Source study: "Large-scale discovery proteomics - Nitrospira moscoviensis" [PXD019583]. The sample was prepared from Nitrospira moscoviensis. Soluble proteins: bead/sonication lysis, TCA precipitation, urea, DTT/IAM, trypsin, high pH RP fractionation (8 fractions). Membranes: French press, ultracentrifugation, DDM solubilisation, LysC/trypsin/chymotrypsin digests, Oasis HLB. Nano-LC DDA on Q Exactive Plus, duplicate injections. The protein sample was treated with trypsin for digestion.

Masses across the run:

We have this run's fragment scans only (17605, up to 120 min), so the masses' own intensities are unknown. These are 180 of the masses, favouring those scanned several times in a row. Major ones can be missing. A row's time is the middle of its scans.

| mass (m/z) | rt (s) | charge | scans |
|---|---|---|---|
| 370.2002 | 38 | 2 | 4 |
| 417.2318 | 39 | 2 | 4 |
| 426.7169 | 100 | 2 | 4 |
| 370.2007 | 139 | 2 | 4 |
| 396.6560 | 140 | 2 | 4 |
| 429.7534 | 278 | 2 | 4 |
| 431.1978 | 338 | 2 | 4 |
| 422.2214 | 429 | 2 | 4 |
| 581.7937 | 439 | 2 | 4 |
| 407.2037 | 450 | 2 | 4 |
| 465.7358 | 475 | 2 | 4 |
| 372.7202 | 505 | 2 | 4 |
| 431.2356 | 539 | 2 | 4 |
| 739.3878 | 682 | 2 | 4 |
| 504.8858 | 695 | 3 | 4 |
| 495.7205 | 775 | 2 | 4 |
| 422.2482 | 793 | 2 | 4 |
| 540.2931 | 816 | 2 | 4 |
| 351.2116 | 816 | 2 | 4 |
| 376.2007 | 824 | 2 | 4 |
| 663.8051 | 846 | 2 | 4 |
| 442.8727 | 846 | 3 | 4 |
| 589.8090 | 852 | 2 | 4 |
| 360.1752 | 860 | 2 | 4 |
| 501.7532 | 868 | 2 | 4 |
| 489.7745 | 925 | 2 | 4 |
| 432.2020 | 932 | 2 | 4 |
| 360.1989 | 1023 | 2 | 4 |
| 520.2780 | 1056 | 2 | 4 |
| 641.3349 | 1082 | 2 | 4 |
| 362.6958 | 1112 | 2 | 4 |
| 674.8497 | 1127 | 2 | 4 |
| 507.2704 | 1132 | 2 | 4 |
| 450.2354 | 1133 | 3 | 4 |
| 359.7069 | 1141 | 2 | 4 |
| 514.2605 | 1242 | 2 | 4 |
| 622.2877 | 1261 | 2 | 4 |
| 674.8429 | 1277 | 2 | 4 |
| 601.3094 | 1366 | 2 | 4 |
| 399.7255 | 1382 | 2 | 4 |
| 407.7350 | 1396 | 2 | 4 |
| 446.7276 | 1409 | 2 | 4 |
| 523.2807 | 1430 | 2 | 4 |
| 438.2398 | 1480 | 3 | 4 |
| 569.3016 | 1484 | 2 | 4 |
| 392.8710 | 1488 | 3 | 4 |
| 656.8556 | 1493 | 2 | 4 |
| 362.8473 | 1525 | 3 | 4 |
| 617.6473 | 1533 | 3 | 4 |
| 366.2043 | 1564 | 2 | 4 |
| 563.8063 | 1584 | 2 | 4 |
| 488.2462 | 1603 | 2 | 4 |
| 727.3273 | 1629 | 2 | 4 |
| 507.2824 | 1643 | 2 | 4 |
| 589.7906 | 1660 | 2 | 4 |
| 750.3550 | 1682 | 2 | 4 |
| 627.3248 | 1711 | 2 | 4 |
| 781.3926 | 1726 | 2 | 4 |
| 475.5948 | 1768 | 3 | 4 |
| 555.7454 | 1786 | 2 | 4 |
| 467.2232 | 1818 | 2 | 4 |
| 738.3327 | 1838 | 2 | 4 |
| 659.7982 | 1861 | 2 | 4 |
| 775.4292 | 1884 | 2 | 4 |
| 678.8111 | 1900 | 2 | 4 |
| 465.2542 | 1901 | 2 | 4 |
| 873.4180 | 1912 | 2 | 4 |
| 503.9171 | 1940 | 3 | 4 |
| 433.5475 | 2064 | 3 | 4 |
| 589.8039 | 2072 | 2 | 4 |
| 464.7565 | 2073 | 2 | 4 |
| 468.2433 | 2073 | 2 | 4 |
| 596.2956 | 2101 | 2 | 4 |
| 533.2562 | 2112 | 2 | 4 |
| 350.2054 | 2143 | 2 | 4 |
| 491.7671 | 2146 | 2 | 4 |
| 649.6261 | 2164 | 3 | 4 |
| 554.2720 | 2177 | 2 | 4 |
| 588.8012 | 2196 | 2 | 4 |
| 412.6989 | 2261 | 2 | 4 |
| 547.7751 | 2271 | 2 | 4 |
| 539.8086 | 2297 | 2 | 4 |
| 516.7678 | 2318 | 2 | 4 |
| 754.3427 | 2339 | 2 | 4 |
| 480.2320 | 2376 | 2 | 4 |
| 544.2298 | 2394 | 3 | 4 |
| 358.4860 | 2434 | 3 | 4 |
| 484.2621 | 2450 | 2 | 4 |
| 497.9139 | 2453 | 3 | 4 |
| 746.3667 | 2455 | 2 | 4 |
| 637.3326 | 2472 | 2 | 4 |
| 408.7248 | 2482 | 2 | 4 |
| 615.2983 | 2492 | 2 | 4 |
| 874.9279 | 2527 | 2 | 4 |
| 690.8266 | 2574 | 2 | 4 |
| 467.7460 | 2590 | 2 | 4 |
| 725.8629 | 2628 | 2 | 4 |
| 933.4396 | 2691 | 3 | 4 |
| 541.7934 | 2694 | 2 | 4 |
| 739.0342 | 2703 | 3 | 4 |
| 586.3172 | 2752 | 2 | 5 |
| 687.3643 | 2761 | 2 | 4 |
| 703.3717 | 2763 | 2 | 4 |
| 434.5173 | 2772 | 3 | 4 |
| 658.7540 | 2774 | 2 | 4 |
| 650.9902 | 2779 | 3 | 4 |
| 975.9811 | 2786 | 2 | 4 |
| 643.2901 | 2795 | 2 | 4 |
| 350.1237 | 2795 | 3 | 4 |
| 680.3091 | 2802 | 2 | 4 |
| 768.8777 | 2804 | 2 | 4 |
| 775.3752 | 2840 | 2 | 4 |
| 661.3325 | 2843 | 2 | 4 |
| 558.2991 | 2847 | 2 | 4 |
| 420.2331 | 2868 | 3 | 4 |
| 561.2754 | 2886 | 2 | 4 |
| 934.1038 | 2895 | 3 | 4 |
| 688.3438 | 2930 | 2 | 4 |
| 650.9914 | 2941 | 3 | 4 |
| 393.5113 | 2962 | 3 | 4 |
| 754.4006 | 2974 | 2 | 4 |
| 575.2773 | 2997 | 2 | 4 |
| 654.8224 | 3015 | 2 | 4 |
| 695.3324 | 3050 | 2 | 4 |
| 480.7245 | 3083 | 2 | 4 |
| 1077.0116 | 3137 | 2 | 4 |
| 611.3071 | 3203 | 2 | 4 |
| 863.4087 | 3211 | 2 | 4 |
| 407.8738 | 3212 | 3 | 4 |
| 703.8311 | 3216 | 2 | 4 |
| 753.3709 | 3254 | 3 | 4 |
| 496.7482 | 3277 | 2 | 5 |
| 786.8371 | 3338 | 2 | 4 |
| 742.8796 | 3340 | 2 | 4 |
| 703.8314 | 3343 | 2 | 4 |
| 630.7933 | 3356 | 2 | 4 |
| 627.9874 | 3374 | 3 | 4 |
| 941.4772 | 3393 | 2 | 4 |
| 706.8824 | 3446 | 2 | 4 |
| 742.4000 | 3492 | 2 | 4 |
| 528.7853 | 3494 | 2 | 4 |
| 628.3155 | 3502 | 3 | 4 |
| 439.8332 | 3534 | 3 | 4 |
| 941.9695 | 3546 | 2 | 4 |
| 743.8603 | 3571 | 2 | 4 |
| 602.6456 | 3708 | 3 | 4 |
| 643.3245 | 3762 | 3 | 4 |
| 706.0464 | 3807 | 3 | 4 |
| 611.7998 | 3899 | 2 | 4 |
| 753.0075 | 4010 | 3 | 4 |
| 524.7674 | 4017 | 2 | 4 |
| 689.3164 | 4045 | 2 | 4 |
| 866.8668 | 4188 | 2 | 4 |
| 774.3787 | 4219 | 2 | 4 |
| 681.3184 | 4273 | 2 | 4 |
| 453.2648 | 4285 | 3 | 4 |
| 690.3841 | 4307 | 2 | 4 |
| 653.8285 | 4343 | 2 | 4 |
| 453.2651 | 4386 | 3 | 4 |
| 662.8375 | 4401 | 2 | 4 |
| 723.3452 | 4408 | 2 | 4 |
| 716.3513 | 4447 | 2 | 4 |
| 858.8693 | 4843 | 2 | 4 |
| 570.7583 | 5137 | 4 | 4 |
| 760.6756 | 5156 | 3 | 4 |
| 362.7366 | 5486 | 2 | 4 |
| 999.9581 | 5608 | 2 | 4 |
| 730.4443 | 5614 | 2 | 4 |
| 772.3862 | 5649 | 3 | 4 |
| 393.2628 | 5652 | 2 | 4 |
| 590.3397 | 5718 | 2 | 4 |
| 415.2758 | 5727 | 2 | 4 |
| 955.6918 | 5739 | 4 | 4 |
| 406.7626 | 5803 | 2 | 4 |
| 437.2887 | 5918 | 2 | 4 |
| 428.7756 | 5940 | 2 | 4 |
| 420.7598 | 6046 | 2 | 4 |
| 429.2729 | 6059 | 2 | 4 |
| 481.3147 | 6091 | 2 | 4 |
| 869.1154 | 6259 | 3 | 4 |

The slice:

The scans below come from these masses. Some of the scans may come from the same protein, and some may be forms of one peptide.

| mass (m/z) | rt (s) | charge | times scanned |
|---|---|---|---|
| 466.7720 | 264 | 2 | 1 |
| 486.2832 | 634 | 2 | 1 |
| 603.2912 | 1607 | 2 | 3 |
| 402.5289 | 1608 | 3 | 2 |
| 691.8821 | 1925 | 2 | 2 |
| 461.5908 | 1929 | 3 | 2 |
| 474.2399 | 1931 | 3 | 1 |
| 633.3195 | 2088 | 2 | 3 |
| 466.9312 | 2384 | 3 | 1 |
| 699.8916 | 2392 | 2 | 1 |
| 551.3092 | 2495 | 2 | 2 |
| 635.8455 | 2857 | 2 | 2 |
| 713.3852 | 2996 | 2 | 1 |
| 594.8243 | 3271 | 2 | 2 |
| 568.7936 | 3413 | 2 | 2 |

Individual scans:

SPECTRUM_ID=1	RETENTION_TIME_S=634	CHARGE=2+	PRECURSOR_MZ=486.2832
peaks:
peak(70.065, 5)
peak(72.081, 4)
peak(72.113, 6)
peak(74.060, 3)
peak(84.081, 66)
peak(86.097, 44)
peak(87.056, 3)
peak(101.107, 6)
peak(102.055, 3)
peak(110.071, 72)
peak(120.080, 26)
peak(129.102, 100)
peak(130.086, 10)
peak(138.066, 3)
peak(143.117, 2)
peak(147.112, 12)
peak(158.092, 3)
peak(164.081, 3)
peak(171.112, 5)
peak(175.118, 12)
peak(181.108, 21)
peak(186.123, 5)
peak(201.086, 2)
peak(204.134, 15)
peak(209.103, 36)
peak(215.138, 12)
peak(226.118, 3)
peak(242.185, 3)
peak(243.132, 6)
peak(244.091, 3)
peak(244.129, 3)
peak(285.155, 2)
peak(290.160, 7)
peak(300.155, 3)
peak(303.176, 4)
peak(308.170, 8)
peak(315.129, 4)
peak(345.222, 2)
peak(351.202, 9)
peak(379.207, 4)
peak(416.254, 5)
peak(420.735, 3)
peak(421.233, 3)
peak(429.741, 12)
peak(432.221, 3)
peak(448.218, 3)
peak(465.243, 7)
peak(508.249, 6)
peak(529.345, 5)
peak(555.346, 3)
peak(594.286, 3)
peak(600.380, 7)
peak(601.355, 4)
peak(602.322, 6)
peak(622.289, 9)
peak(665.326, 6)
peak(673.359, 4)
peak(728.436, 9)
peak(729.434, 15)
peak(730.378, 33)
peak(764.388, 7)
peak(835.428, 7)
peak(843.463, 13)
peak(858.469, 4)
Peptide call: KDQALAAVR [99%]
Fragment annotation:
ion	m/z
immonium V	72.08
immonium K-17	84.08
immonium L/I	86.10
a1	101.11
y1-17	158.09
y1	175.12
b2-18	226.12
b2	244.13
y3	345.22
y5	529.35
y6	600.38
y7	728.44
y8	843.46
Likely co-fragmented peptide: HAVAENFGK, 2+, precursor 486.75. Ions: y1 147.11, y2 204.13, b2 209.10, b3 308.17, y3 351.20, b4 379.21, y4 465.24, b5 508.25, y5 594.29, b6 622.29, y6 665.33, y7 764.39, y8 835.43

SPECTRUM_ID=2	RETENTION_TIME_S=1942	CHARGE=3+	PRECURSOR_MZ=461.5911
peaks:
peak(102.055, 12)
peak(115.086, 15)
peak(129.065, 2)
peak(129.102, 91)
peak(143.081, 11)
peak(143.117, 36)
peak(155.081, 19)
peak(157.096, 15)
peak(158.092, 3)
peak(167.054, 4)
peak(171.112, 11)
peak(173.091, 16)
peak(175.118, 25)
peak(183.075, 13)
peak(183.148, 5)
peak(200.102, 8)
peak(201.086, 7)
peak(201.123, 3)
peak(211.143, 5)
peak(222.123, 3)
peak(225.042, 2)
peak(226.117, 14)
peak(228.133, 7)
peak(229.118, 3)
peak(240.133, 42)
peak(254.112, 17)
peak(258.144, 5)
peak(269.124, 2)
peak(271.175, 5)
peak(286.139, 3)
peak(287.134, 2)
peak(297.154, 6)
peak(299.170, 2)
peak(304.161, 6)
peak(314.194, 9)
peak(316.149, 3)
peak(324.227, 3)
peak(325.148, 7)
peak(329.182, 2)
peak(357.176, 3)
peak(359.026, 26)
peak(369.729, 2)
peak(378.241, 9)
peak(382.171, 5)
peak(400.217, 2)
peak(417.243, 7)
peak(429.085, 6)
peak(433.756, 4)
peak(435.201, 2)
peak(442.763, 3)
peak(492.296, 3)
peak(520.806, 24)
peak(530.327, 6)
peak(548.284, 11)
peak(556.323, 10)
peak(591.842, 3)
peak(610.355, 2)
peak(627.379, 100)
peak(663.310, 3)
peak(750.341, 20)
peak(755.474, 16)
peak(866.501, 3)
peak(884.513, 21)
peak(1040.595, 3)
Peptide call: EAAAGVEKPLLER [99%]
Fragment annotation:
ion	m/z
a1	102.06
internal AA-28	115.09
internal AG	129.07
internal GV-28	129.10
internal AA	143.08
internal GV	157.10
y1-17	158.09
a2	173.09
y1	175.12
b2-18	183.08
internal PL-28	183.15
internal AAG	200.10
b2	201.09
internal VE-28	201.12
internal PL	211.14
internal AGV	228.13
internal VE	229.12
b3-18	254.11
internal GVE	286.14
y2-17	287.13
internal AAGV	299.17
y2	304.16
y5^2	314.19
internal PLL	324.23
b4-18	325.15
internal AGVE	357.18
y6-17^2	369.73
y6^2	378.24
b5-18	382.17
y3-17	400.22
y3	417.24
y7-18^2	433.76
y7^2	442.76
y8^2	492.30
y9^2	520.81
y4	530.33
y10^2	556.32
y11^2	591.84
y5-17	610.36
y5	627.38
y6	755.47
y7-18	866.50
y7	884.51
y9	1040.60
Likely co-fragmented peptide: AVSDLMER, 2+, precursor 460.73. Ions: b2 171.11, b3 258.14, y3 435.20, y4 548.28, y5 663.31, y6 750.34

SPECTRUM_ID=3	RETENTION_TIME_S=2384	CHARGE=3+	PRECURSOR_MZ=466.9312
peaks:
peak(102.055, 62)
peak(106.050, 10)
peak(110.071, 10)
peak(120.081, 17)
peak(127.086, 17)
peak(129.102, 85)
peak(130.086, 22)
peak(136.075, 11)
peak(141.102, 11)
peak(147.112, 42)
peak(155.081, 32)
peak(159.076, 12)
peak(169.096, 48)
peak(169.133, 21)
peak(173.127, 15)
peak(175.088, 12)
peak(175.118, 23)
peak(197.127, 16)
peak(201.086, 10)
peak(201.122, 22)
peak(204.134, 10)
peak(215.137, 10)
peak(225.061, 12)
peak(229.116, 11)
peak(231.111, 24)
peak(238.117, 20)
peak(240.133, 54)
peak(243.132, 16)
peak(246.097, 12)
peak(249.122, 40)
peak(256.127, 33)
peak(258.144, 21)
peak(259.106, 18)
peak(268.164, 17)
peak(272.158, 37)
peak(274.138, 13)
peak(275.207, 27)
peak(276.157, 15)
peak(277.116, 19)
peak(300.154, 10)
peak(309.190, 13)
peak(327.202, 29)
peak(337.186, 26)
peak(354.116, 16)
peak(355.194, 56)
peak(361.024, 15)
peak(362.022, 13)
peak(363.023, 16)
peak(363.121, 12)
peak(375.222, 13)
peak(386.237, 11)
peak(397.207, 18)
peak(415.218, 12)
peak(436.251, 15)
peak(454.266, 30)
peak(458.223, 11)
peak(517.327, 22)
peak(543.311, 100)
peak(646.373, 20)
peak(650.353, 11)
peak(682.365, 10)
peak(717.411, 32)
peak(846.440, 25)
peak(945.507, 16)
Peptide call: VPGTVVEAELEKK [99%]
Fragment annotation:
ion	m/z
immonium E	102.06
y1-18	129.10
y1-17	130.09
y1	147.11
a2	169.13
b2	197.13
internal PGT-18	238.12
internal GTV-18	240.13
internal PGT	256.13
internal GTV	258.14
y2	275.21
internal VEA	300.15
a4	327.20
b4-18	337.19
b4	355.19
y3-18	386.24
y7-17^2	415.22
b5-18	436.25
b5	454.27
y4	517.33
y5	646.37
y12^2	650.35
b7	682.37
y6	717.41
y7	846.44
y8	945.51

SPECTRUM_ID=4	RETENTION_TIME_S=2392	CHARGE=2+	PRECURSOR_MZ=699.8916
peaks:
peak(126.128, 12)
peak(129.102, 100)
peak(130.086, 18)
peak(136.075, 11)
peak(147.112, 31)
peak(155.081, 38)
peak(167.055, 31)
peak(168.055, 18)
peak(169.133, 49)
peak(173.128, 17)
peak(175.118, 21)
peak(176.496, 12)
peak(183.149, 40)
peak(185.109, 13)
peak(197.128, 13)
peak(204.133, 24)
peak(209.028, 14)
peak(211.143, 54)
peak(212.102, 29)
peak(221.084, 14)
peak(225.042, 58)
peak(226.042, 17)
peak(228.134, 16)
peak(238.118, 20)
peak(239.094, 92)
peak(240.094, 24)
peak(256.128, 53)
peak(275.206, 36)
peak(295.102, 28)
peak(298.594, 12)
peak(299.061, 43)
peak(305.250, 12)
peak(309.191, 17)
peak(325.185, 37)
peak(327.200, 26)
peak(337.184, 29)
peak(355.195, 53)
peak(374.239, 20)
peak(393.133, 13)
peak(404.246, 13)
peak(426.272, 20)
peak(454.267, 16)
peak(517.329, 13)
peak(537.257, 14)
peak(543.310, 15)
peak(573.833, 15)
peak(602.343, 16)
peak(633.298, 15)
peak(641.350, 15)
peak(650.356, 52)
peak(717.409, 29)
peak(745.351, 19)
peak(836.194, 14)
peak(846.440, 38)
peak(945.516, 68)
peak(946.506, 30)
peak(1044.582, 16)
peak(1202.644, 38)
The same neutral mass as scan 3, in a different charge state and at about the same time. Shared peaks include scan 3's b5, y1, y2, y4, y6, y7, y8 and y12^2.
Peptide call: VPGTVVEAELEKK [99%]
Fragment annotation:
ion	m/z
y1-18	129.10
y1-17	130.09
y1	147.11
a2	169.13
b2	197.13
internal PGT-18	238.12
internal PGT	256.13
y2	275.21
a4	327.20
b4-18	337.18
b4	355.20
y3	404.25
b5	454.27
y4	517.33
y12-18^2	641.35
y12^2	650.36
y6	717.41
y7	846.44
y8	945.52
y9	1044.58
y11	1202.64

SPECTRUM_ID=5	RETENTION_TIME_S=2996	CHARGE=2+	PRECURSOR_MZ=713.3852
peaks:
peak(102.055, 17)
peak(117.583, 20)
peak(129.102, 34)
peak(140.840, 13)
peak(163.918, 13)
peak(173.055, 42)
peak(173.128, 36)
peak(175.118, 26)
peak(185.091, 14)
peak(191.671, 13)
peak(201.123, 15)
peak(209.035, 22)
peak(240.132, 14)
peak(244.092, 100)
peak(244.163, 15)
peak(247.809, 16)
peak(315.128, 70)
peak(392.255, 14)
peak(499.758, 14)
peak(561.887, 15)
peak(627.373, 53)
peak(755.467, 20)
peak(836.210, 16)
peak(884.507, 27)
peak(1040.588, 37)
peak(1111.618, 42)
Relative to scan 2, this peptide measures about 43.00 Da heavier. Recurring here: scan 2's y1, y5, y6 and y7. Moved by the same mass: scan 2's b2 to 244.09.
Peptide call: [Carbamyl]-EAAAGVEKPLLER [90%]
Fragment annotation:
ion	m/z
immonium E	102.06
b1	173.06
y1	175.12
b2	244.09
b3	315.13
y5	627.37
y6	755.47
y7	884.51

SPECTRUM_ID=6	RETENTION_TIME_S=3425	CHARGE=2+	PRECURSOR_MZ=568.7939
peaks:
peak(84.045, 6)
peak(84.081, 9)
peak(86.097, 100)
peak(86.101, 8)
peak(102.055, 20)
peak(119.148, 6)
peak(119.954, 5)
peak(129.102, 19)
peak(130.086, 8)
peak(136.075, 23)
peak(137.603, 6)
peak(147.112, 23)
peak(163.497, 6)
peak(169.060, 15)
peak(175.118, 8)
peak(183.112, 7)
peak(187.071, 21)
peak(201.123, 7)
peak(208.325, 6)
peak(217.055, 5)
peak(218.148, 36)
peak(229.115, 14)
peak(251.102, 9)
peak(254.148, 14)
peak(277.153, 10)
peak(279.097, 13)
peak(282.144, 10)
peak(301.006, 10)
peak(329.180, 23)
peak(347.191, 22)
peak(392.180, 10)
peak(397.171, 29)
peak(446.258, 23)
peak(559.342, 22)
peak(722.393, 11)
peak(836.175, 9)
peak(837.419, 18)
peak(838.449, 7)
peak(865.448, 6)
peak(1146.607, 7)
Peptide call: EGLDYLVEAK [99%]
Fragment annotation:
ion	m/z
immonium E-18	84.05
immonium K-17	84.08
immonium L/I	86.10
a1	102.06
y1-18	129.10
y1-17	130.09
immonium Y	136.08
y1	147.11
b2-18	169.06
b2	187.07
y2-17	201.12
y2	218.15
internal LD	229.12
internal DY-28	251.10
internal YL	277.15
internal DY	279.10
b3-18	282.14
y3-18	329.18
y3	347.19
internal LDY	392.18
b4-18	397.17
y4	446.26
y5	559.34
y6	722.39
y7	837.42

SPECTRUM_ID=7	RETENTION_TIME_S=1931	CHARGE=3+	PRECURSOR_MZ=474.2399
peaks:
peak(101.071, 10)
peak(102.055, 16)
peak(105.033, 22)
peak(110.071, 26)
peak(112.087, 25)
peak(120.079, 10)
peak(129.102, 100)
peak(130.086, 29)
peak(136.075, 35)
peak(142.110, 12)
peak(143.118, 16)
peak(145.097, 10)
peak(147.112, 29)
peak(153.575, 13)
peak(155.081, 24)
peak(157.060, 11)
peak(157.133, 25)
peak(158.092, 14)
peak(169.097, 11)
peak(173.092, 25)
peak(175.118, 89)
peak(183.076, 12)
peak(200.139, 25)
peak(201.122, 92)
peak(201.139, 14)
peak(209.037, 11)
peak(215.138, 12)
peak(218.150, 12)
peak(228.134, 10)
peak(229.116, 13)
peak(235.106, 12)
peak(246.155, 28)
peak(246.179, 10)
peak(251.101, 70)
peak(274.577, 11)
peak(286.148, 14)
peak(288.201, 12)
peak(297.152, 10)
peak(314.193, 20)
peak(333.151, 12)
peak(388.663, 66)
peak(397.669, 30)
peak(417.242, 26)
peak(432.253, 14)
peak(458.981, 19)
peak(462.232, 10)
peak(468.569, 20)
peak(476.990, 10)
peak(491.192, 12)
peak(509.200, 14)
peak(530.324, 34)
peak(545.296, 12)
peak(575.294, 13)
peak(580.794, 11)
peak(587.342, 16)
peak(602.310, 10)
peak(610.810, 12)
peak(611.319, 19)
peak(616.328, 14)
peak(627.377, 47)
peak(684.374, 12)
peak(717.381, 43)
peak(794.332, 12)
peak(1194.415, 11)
Relative to scan 2, this peptide measures about 37.95 Da heavier. Recurring here: that scan's y1, y3, y4, y5 and y5^2. Moved by the same mass, divided by the ion's charge: scan 2's y10^2 to 575.29, y11^2 to 610.81.
Peptide call: EAAAGVEKPLLER with a calcium ion in place of two protons (+37.947 Da) (unlocalised) [90%]
Fragment annotation:
ion	m/z
a1	102.06
immonium R-17	112.09
y1-17	158.09
a2	173.09
y1	175.12
b2-18	183.08
internal AGV	228.13
y2-18	286.15
y5^2	314.19
b8-18^2	388.66
b8^2	397.67
y3	417.24
p-17^3	468.57
y4	530.32
y10^2	575.29
y11-17^2	602.31
y11^2	610.81
y5	627.38
b8	794.33

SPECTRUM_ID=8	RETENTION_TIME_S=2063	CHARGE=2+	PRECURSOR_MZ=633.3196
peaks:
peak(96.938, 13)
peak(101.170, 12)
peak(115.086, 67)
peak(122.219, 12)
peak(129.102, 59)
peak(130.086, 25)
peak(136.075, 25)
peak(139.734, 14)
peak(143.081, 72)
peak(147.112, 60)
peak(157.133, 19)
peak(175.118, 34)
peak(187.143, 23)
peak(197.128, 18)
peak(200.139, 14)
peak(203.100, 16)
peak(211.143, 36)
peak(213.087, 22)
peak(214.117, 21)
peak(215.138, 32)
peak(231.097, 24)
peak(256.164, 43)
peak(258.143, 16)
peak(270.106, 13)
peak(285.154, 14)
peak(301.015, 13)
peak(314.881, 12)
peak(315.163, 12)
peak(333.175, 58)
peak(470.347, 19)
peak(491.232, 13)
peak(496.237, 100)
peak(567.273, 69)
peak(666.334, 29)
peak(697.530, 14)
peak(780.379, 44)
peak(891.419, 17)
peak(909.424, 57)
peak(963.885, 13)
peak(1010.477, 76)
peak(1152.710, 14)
Peptide call: AALTENVAYGEK [99%]
Fragment annotation:
ion	m/z
a2	115.09
y1-18	129.10
y1-17	130.09
immonium Y	136.08
b2	143.08
y1	147.11
internal LT-28	187.14
internal LT-18	197.13
internal TE-28	203.10
internal TE-18	213.09
internal NV	214.12
internal LT	215.14
internal TE	231.10
b3	256.16
y2-18	258.14
internal NVA	285.15
y3-18	315.16
y3	333.18
y4	496.24
y5	567.27
y7	780.38
y8-18	891.42
y8	909.42
y9	1010.48

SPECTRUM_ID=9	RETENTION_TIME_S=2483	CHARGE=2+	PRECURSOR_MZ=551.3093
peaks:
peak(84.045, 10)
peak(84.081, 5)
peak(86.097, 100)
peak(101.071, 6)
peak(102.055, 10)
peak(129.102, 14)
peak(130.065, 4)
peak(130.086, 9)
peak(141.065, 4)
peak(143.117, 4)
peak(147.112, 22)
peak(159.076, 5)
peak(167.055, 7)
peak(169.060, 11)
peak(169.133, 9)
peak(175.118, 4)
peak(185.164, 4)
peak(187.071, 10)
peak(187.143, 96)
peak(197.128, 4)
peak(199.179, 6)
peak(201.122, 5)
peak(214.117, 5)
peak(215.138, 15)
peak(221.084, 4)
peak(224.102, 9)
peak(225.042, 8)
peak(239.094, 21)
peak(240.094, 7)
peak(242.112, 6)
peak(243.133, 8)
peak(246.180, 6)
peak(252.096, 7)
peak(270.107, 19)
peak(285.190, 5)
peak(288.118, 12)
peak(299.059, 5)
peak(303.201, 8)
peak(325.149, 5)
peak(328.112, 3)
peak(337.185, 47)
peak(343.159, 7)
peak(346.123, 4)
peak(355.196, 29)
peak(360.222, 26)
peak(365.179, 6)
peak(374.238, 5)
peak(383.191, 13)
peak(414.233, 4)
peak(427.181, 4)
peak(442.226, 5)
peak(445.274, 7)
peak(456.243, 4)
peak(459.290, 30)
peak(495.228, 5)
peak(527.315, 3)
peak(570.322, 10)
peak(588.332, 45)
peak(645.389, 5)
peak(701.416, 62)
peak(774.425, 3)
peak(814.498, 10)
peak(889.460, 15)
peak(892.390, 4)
Peptide call: EGTIIEVGGVK [99%]
Fragment annotation:
ion	m/z
immonium E-18	84.05
immonium K-17	84.08
immonium L/I	86.10
a1	102.06
y1-18	129.10
y1-17	130.09
y1	147.11
a2	159.08
b2-18	169.06
b2	187.07
internal VGG	214.12
internal IE	243.13
y2	246.18
b3-18	270.11
y3-18	285.19
b3	288.12
y3	303.20
internal EVGG	343.16
y4	360.22
b4-18	383.19
y5	459.29
y6-18	570.32
y6	588.33
y7	701.42
y8	814.50
Likely co-fragmented peptide: TIDETVANLK, 2+, precursor 552.30. Ions: b2 215.14, y3 374.24, y4 445.27, y6 645.39, y8 889.46

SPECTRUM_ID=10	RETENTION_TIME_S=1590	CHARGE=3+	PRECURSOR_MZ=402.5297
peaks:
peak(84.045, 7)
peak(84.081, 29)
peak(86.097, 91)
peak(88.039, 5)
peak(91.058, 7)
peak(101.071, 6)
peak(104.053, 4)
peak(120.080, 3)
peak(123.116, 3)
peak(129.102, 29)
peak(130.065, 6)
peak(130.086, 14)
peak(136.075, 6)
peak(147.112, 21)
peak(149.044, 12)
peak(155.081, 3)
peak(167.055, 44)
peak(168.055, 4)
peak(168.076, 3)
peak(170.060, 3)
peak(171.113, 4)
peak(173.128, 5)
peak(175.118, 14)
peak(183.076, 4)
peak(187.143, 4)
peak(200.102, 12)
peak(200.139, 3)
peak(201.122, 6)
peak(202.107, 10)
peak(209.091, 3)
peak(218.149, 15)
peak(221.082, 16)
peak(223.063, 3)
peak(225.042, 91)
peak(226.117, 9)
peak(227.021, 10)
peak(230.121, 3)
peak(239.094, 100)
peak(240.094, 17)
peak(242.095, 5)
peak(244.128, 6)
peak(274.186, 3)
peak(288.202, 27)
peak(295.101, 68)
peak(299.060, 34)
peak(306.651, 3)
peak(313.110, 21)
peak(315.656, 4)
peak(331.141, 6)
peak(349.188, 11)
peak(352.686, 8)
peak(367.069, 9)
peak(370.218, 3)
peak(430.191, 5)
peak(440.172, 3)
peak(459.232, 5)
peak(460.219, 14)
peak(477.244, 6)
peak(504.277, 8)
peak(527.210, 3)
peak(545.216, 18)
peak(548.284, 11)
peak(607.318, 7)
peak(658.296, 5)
Peptide call: DKEGDIAQMAK [99%]
Fragment annotation:
ion	m/z
immonium E-18	84.05
immonium K-17	84.08
immonium L/I	86.10
a1	88.04
immonium Q	101.07
immonium M	104.05
y1-18	129.10
y1-17	130.09
y1	147.11
y2-18	200.14
y2-17	201.12
y2	218.15
b2-18	226.12
b2	244.13
internal AQM	331.14
y3	349.19
b4	430.19
y4-17	460.22
y4	477.24
b5-18	527.21
b5	545.22
y5	548.28
b6	658.30

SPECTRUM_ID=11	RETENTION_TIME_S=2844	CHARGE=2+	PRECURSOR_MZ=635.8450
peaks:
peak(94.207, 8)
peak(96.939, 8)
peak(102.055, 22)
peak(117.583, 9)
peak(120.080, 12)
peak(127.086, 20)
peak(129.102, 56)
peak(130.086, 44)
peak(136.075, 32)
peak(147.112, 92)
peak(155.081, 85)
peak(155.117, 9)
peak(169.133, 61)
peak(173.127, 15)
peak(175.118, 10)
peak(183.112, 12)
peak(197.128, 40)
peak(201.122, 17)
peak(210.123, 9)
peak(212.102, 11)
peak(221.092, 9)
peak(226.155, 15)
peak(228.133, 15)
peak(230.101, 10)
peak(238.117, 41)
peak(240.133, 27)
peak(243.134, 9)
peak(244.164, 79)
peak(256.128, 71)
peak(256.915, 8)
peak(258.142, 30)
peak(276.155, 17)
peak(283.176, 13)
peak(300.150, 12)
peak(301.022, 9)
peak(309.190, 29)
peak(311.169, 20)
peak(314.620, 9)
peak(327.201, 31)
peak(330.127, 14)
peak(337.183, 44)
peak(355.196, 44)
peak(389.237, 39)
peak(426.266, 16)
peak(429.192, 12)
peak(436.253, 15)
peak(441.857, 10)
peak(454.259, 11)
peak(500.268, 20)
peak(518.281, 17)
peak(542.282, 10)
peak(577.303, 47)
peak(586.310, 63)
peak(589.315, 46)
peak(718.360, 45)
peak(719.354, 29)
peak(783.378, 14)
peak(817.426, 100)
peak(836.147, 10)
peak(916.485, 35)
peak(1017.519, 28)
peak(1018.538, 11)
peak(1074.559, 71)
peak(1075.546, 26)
Relative to scan 4, the neutral mass is about 128.09 Da lighter. The peaks in common include that scan's b2, b4, b5 and y1. Moved by the same mass: that scan's y3 to 276.16 (y2 here), y4 to 389.24 (y3 here), y6 to 589.32 (y5 here), y7 to 718.36 (y6 here), y8 to 817.43 (y7 here).
Peptide call: VPGTVVEAELEK [99%]
Fragment annotation:
ion	m/z
immonium E	102.06
internal PG-28	127.09
y1-18	129.10
y1-17	130.09
y1	147.11
internal PG	155.08
a2	169.13
internal TV-28	173.13
internal TV-18	183.11
b2	197.13
internal TV	201.12
a3	226.16
internal PGT-18	238.12
internal EL	243.13
internal PGT	256.13
y2-18	258.14
y2	276.16
a4	327.20
internal EAE	330.13
b4-18	337.18
b4	355.20
y3	389.24
a5	426.27
internal VEAE	429.19
b5-18	436.25
b5	454.26
y4-18	500.27
y4	518.28
y11-18^2	577.30
y11^2	586.31
y5	589.32
y6	718.36
y7	817.43
y8	916.49
y10	1074.56

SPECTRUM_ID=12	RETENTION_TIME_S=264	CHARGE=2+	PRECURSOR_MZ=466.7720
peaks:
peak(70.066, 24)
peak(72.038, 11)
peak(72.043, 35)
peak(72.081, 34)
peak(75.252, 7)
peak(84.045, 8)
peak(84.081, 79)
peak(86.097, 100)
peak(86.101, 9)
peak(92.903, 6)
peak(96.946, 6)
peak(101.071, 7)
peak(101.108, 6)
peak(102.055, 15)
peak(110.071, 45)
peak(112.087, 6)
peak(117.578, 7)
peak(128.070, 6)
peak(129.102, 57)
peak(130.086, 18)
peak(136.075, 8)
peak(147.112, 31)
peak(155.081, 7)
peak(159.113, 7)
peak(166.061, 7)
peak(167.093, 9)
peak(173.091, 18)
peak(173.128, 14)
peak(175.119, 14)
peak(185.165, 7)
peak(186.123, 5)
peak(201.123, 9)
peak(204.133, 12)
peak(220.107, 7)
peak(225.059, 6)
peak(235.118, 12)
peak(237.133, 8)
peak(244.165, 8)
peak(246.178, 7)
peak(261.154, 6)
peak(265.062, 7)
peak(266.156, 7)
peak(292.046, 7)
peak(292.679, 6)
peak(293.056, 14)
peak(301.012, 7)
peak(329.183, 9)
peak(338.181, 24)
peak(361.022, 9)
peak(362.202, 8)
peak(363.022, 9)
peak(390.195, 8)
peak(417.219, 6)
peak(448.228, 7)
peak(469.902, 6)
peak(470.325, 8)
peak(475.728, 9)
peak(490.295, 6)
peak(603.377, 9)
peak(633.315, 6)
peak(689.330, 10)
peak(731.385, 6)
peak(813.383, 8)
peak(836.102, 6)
Peptide call: LSELKTNK [99%]
Fragment annotation:
ion	m/z
immonium E-18	84.05
immonium K-17	84.08
immonium L/I	86.10
immonium K	101.11
immonium E	102.06
y1-18	129.10
y1-17	130.09
y1	147.11
a2	173.13
b2	201.12
y2	261.15
y3	362.20
y4	490.30
y5	603.38

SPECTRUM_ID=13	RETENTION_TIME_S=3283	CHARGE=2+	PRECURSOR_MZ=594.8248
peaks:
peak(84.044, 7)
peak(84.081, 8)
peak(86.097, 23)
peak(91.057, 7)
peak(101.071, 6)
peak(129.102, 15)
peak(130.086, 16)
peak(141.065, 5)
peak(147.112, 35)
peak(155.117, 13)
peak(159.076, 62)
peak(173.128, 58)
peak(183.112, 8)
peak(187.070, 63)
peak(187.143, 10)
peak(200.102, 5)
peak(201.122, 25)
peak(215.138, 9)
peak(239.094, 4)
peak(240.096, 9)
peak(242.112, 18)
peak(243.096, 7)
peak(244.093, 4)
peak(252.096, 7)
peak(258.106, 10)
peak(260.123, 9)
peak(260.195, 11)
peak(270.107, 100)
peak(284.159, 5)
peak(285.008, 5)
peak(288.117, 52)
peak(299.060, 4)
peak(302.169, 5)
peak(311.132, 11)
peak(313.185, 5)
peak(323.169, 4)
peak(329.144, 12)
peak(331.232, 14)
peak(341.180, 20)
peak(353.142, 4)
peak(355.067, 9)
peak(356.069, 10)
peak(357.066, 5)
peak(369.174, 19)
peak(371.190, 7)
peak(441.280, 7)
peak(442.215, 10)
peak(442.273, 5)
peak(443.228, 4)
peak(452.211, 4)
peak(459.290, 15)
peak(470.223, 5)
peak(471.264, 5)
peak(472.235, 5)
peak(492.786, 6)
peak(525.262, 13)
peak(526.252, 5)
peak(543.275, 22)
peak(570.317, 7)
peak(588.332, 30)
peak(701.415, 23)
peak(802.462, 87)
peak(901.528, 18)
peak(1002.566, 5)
Peptide call: DATVTIEQAIK [99%]
Fragment annotation:
ion	m/z
immonium E-18	84.04
immonium K-17	84.08
immonium L/I	86.10
immonium Q	101.07
y1-18	129.10
y1-17	130.09
y1	147.11
a2	159.08
internal TV-28	173.13
internal TV-18	183.11
b2	187.07
internal TI-28	187.14
internal QA	200.10
internal TV	201.12
internal TI	215.14
internal EQ-18	240.10
internal EQ	258.11
a3	260.12
y2	260.20
b3-18	270.11
internal TVT-18	284.16
b3	288.12
internal TVT	302.17
internal EQA-18	311.13
internal QAI	313.19
internal EQA	329.14
y3	331.23
b4-18	369.17
internal IEQ	371.19
y4-18	441.28
y4	459.29
b5-18	470.22
internal TIEQ	472.24
y9-18^2	492.79
y5-18	570.32
y5	588.33
y6	701.42
y7	802.46
y8	901.53

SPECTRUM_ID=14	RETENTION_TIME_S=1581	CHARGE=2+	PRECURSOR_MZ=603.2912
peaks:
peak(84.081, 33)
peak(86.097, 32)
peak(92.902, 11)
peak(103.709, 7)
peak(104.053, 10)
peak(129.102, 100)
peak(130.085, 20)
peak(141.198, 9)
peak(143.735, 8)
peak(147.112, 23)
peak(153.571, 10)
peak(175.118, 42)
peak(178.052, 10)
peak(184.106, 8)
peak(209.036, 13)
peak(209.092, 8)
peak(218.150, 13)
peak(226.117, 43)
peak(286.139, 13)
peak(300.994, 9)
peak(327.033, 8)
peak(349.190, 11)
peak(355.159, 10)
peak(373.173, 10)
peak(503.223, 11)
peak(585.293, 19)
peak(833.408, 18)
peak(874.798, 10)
Same neutral mass as scan 10, in a different charge state and at about the same time. Shared peaks include that scan's y1, y2 and y3.
Peptide call: DKEGDIAQMAK [90%]
Fragment annotation:
ion	m/z
immonium K-17	84.08
immonium L/I	86.10
immonium M	104.05
y1-18	129.10
y1-17	130.09
y1	147.11
y2	218.15
b2-18	226.12
internal GDI	286.14
y3	349.19
b3-18	355.16
b3	373.17
y8	833.41

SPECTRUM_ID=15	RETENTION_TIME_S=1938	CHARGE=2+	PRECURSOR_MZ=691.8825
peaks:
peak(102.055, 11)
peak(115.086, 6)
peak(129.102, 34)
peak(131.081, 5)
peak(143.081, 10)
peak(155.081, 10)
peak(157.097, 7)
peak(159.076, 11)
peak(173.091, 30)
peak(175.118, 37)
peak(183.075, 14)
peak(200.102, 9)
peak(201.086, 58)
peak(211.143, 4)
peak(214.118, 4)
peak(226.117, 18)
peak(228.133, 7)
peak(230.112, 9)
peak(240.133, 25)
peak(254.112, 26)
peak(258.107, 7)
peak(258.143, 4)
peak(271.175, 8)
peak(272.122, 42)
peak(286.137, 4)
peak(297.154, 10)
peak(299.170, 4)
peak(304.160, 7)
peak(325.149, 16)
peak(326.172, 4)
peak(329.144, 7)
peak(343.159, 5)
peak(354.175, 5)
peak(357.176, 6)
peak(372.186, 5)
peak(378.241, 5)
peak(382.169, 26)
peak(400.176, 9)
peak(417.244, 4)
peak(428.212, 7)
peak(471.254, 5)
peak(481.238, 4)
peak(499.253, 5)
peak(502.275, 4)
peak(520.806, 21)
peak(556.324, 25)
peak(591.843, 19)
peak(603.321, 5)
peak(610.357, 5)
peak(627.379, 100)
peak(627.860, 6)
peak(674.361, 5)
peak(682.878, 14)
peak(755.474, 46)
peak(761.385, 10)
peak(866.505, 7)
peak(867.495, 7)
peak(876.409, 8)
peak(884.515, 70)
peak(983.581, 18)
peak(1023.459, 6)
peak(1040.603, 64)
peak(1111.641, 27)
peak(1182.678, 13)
Same neutral mass as scan 2, at another charge and at about the same time. Recurring here: that scan's y5, y6, y6^2, y7, y9, y9^2, y10^2 and y11^2.
Peptide call: EAAAGVEKPLLER [99%]
Fragment annotation:
ion	m/z
a1	102.06
internal AA-28	115.09
internal GV-28	129.10
internal AA	143.08
internal GV	157.10
a2	173.09
y1	175.12
b2-18	183.08
internal AAG	200.10
b2	201.09
internal PL	211.14
internal AAA	214.12
internal AGV	228.13
internal EK-18	240.13
b3-18	254.11
internal EK	258.14
b3	272.12
internal GVE	286.14
internal AAGV	299.17
y2	304.16
b4-18	325.15
b4	343.16
internal AGVE	357.18
a5	372.19
y6^2	378.24
b5-18	382.17
b5	400.18
y3	417.24
a6	471.25
b6-18	481.24
b6	499.25
y9^2	520.81
y10^2	556.32
y11^2	591.84
y5-17	610.36
y5	627.38
p-18^2	682.88
y6	755.47
y7-18	866.51
y7-17	867.50
y7	884.52
y8	983.58
y9	1040.60
y10	1111.64
y11	1182.68

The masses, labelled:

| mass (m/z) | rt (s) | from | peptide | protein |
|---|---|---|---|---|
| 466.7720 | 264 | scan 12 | LSELKTNK | Uncharacterized protein (A0A0K2G8J3) |
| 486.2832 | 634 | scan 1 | KDQALAAVR | Uncharacterized protein (A0A0K2G8J3) |
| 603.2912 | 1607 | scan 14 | DKEGDIAQMAK | PepSY domain-containing protein (A0A0K2GGR9) |
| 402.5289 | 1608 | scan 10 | DKEGDIAQMAK | PepSY domain-containing protein (A0A0K2GGR9) |
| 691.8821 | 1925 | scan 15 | EAAAGVEKPLLER | Uncharacterized protein (A0A0K2G8J3) |
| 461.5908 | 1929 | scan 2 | EAAAGVEKPLLER | Uncharacterized protein (A0A0K2G8J3) |
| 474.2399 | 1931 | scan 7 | EAAAGVEKPLLER with a calcium ion in place of two protons (+37.947 Da); the site is not settled | Uncharacterized protein (A0A0K2G8J3) |
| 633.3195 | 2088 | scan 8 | AALTENVAYGEK | forE |
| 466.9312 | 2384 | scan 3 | VPGTVVEAELEKK | PepSY domain-containing protein (A0A0K2GGR9) |
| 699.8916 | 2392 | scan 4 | VPGTVVEAELEKK | PepSY domain-containing protein (A0A0K2GGR9) |
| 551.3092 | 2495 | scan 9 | EGTIIEVGGVK | aroF |
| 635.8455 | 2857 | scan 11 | VPGTVVEAELEK | PepSY domain-containing protein (A0A0K2GGR9) |
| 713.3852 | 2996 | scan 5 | [Carbamyl]-EAAAGVEKPLLER | Uncharacterized protein (A0A0K2G8J3) |
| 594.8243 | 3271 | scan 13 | DATVTIEQAIK | PepSY domain-containing protein (A0A0K2GGR9) |
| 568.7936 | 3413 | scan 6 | EGLDYLVEAK | aroF |

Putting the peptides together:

- Scans 1, 2, 5, 7, 12 and 15: 3 peptides of Uncharacterized protein (NITMOv2_0848, A0A0K2G8J3). These scans cover residues 81-88, 166-178 and 187-195 of its 257 residues.
- Scans 3, 4, 10, 11, 13 and 14: 4 peptides of PepSY domain-containing protein (NITMOv2_3764, A0A0K2GGR9). These scans cover residues 29-50 and 56-68 of its 117 residues.
- Scans 6 and 9: 2 peptides of Phospho-2-dehydro-3-deoxyheptonate aldolase (aroF, A0A0K2G860). These scans cover residues 79-89 and 145-154 of its 337 residues.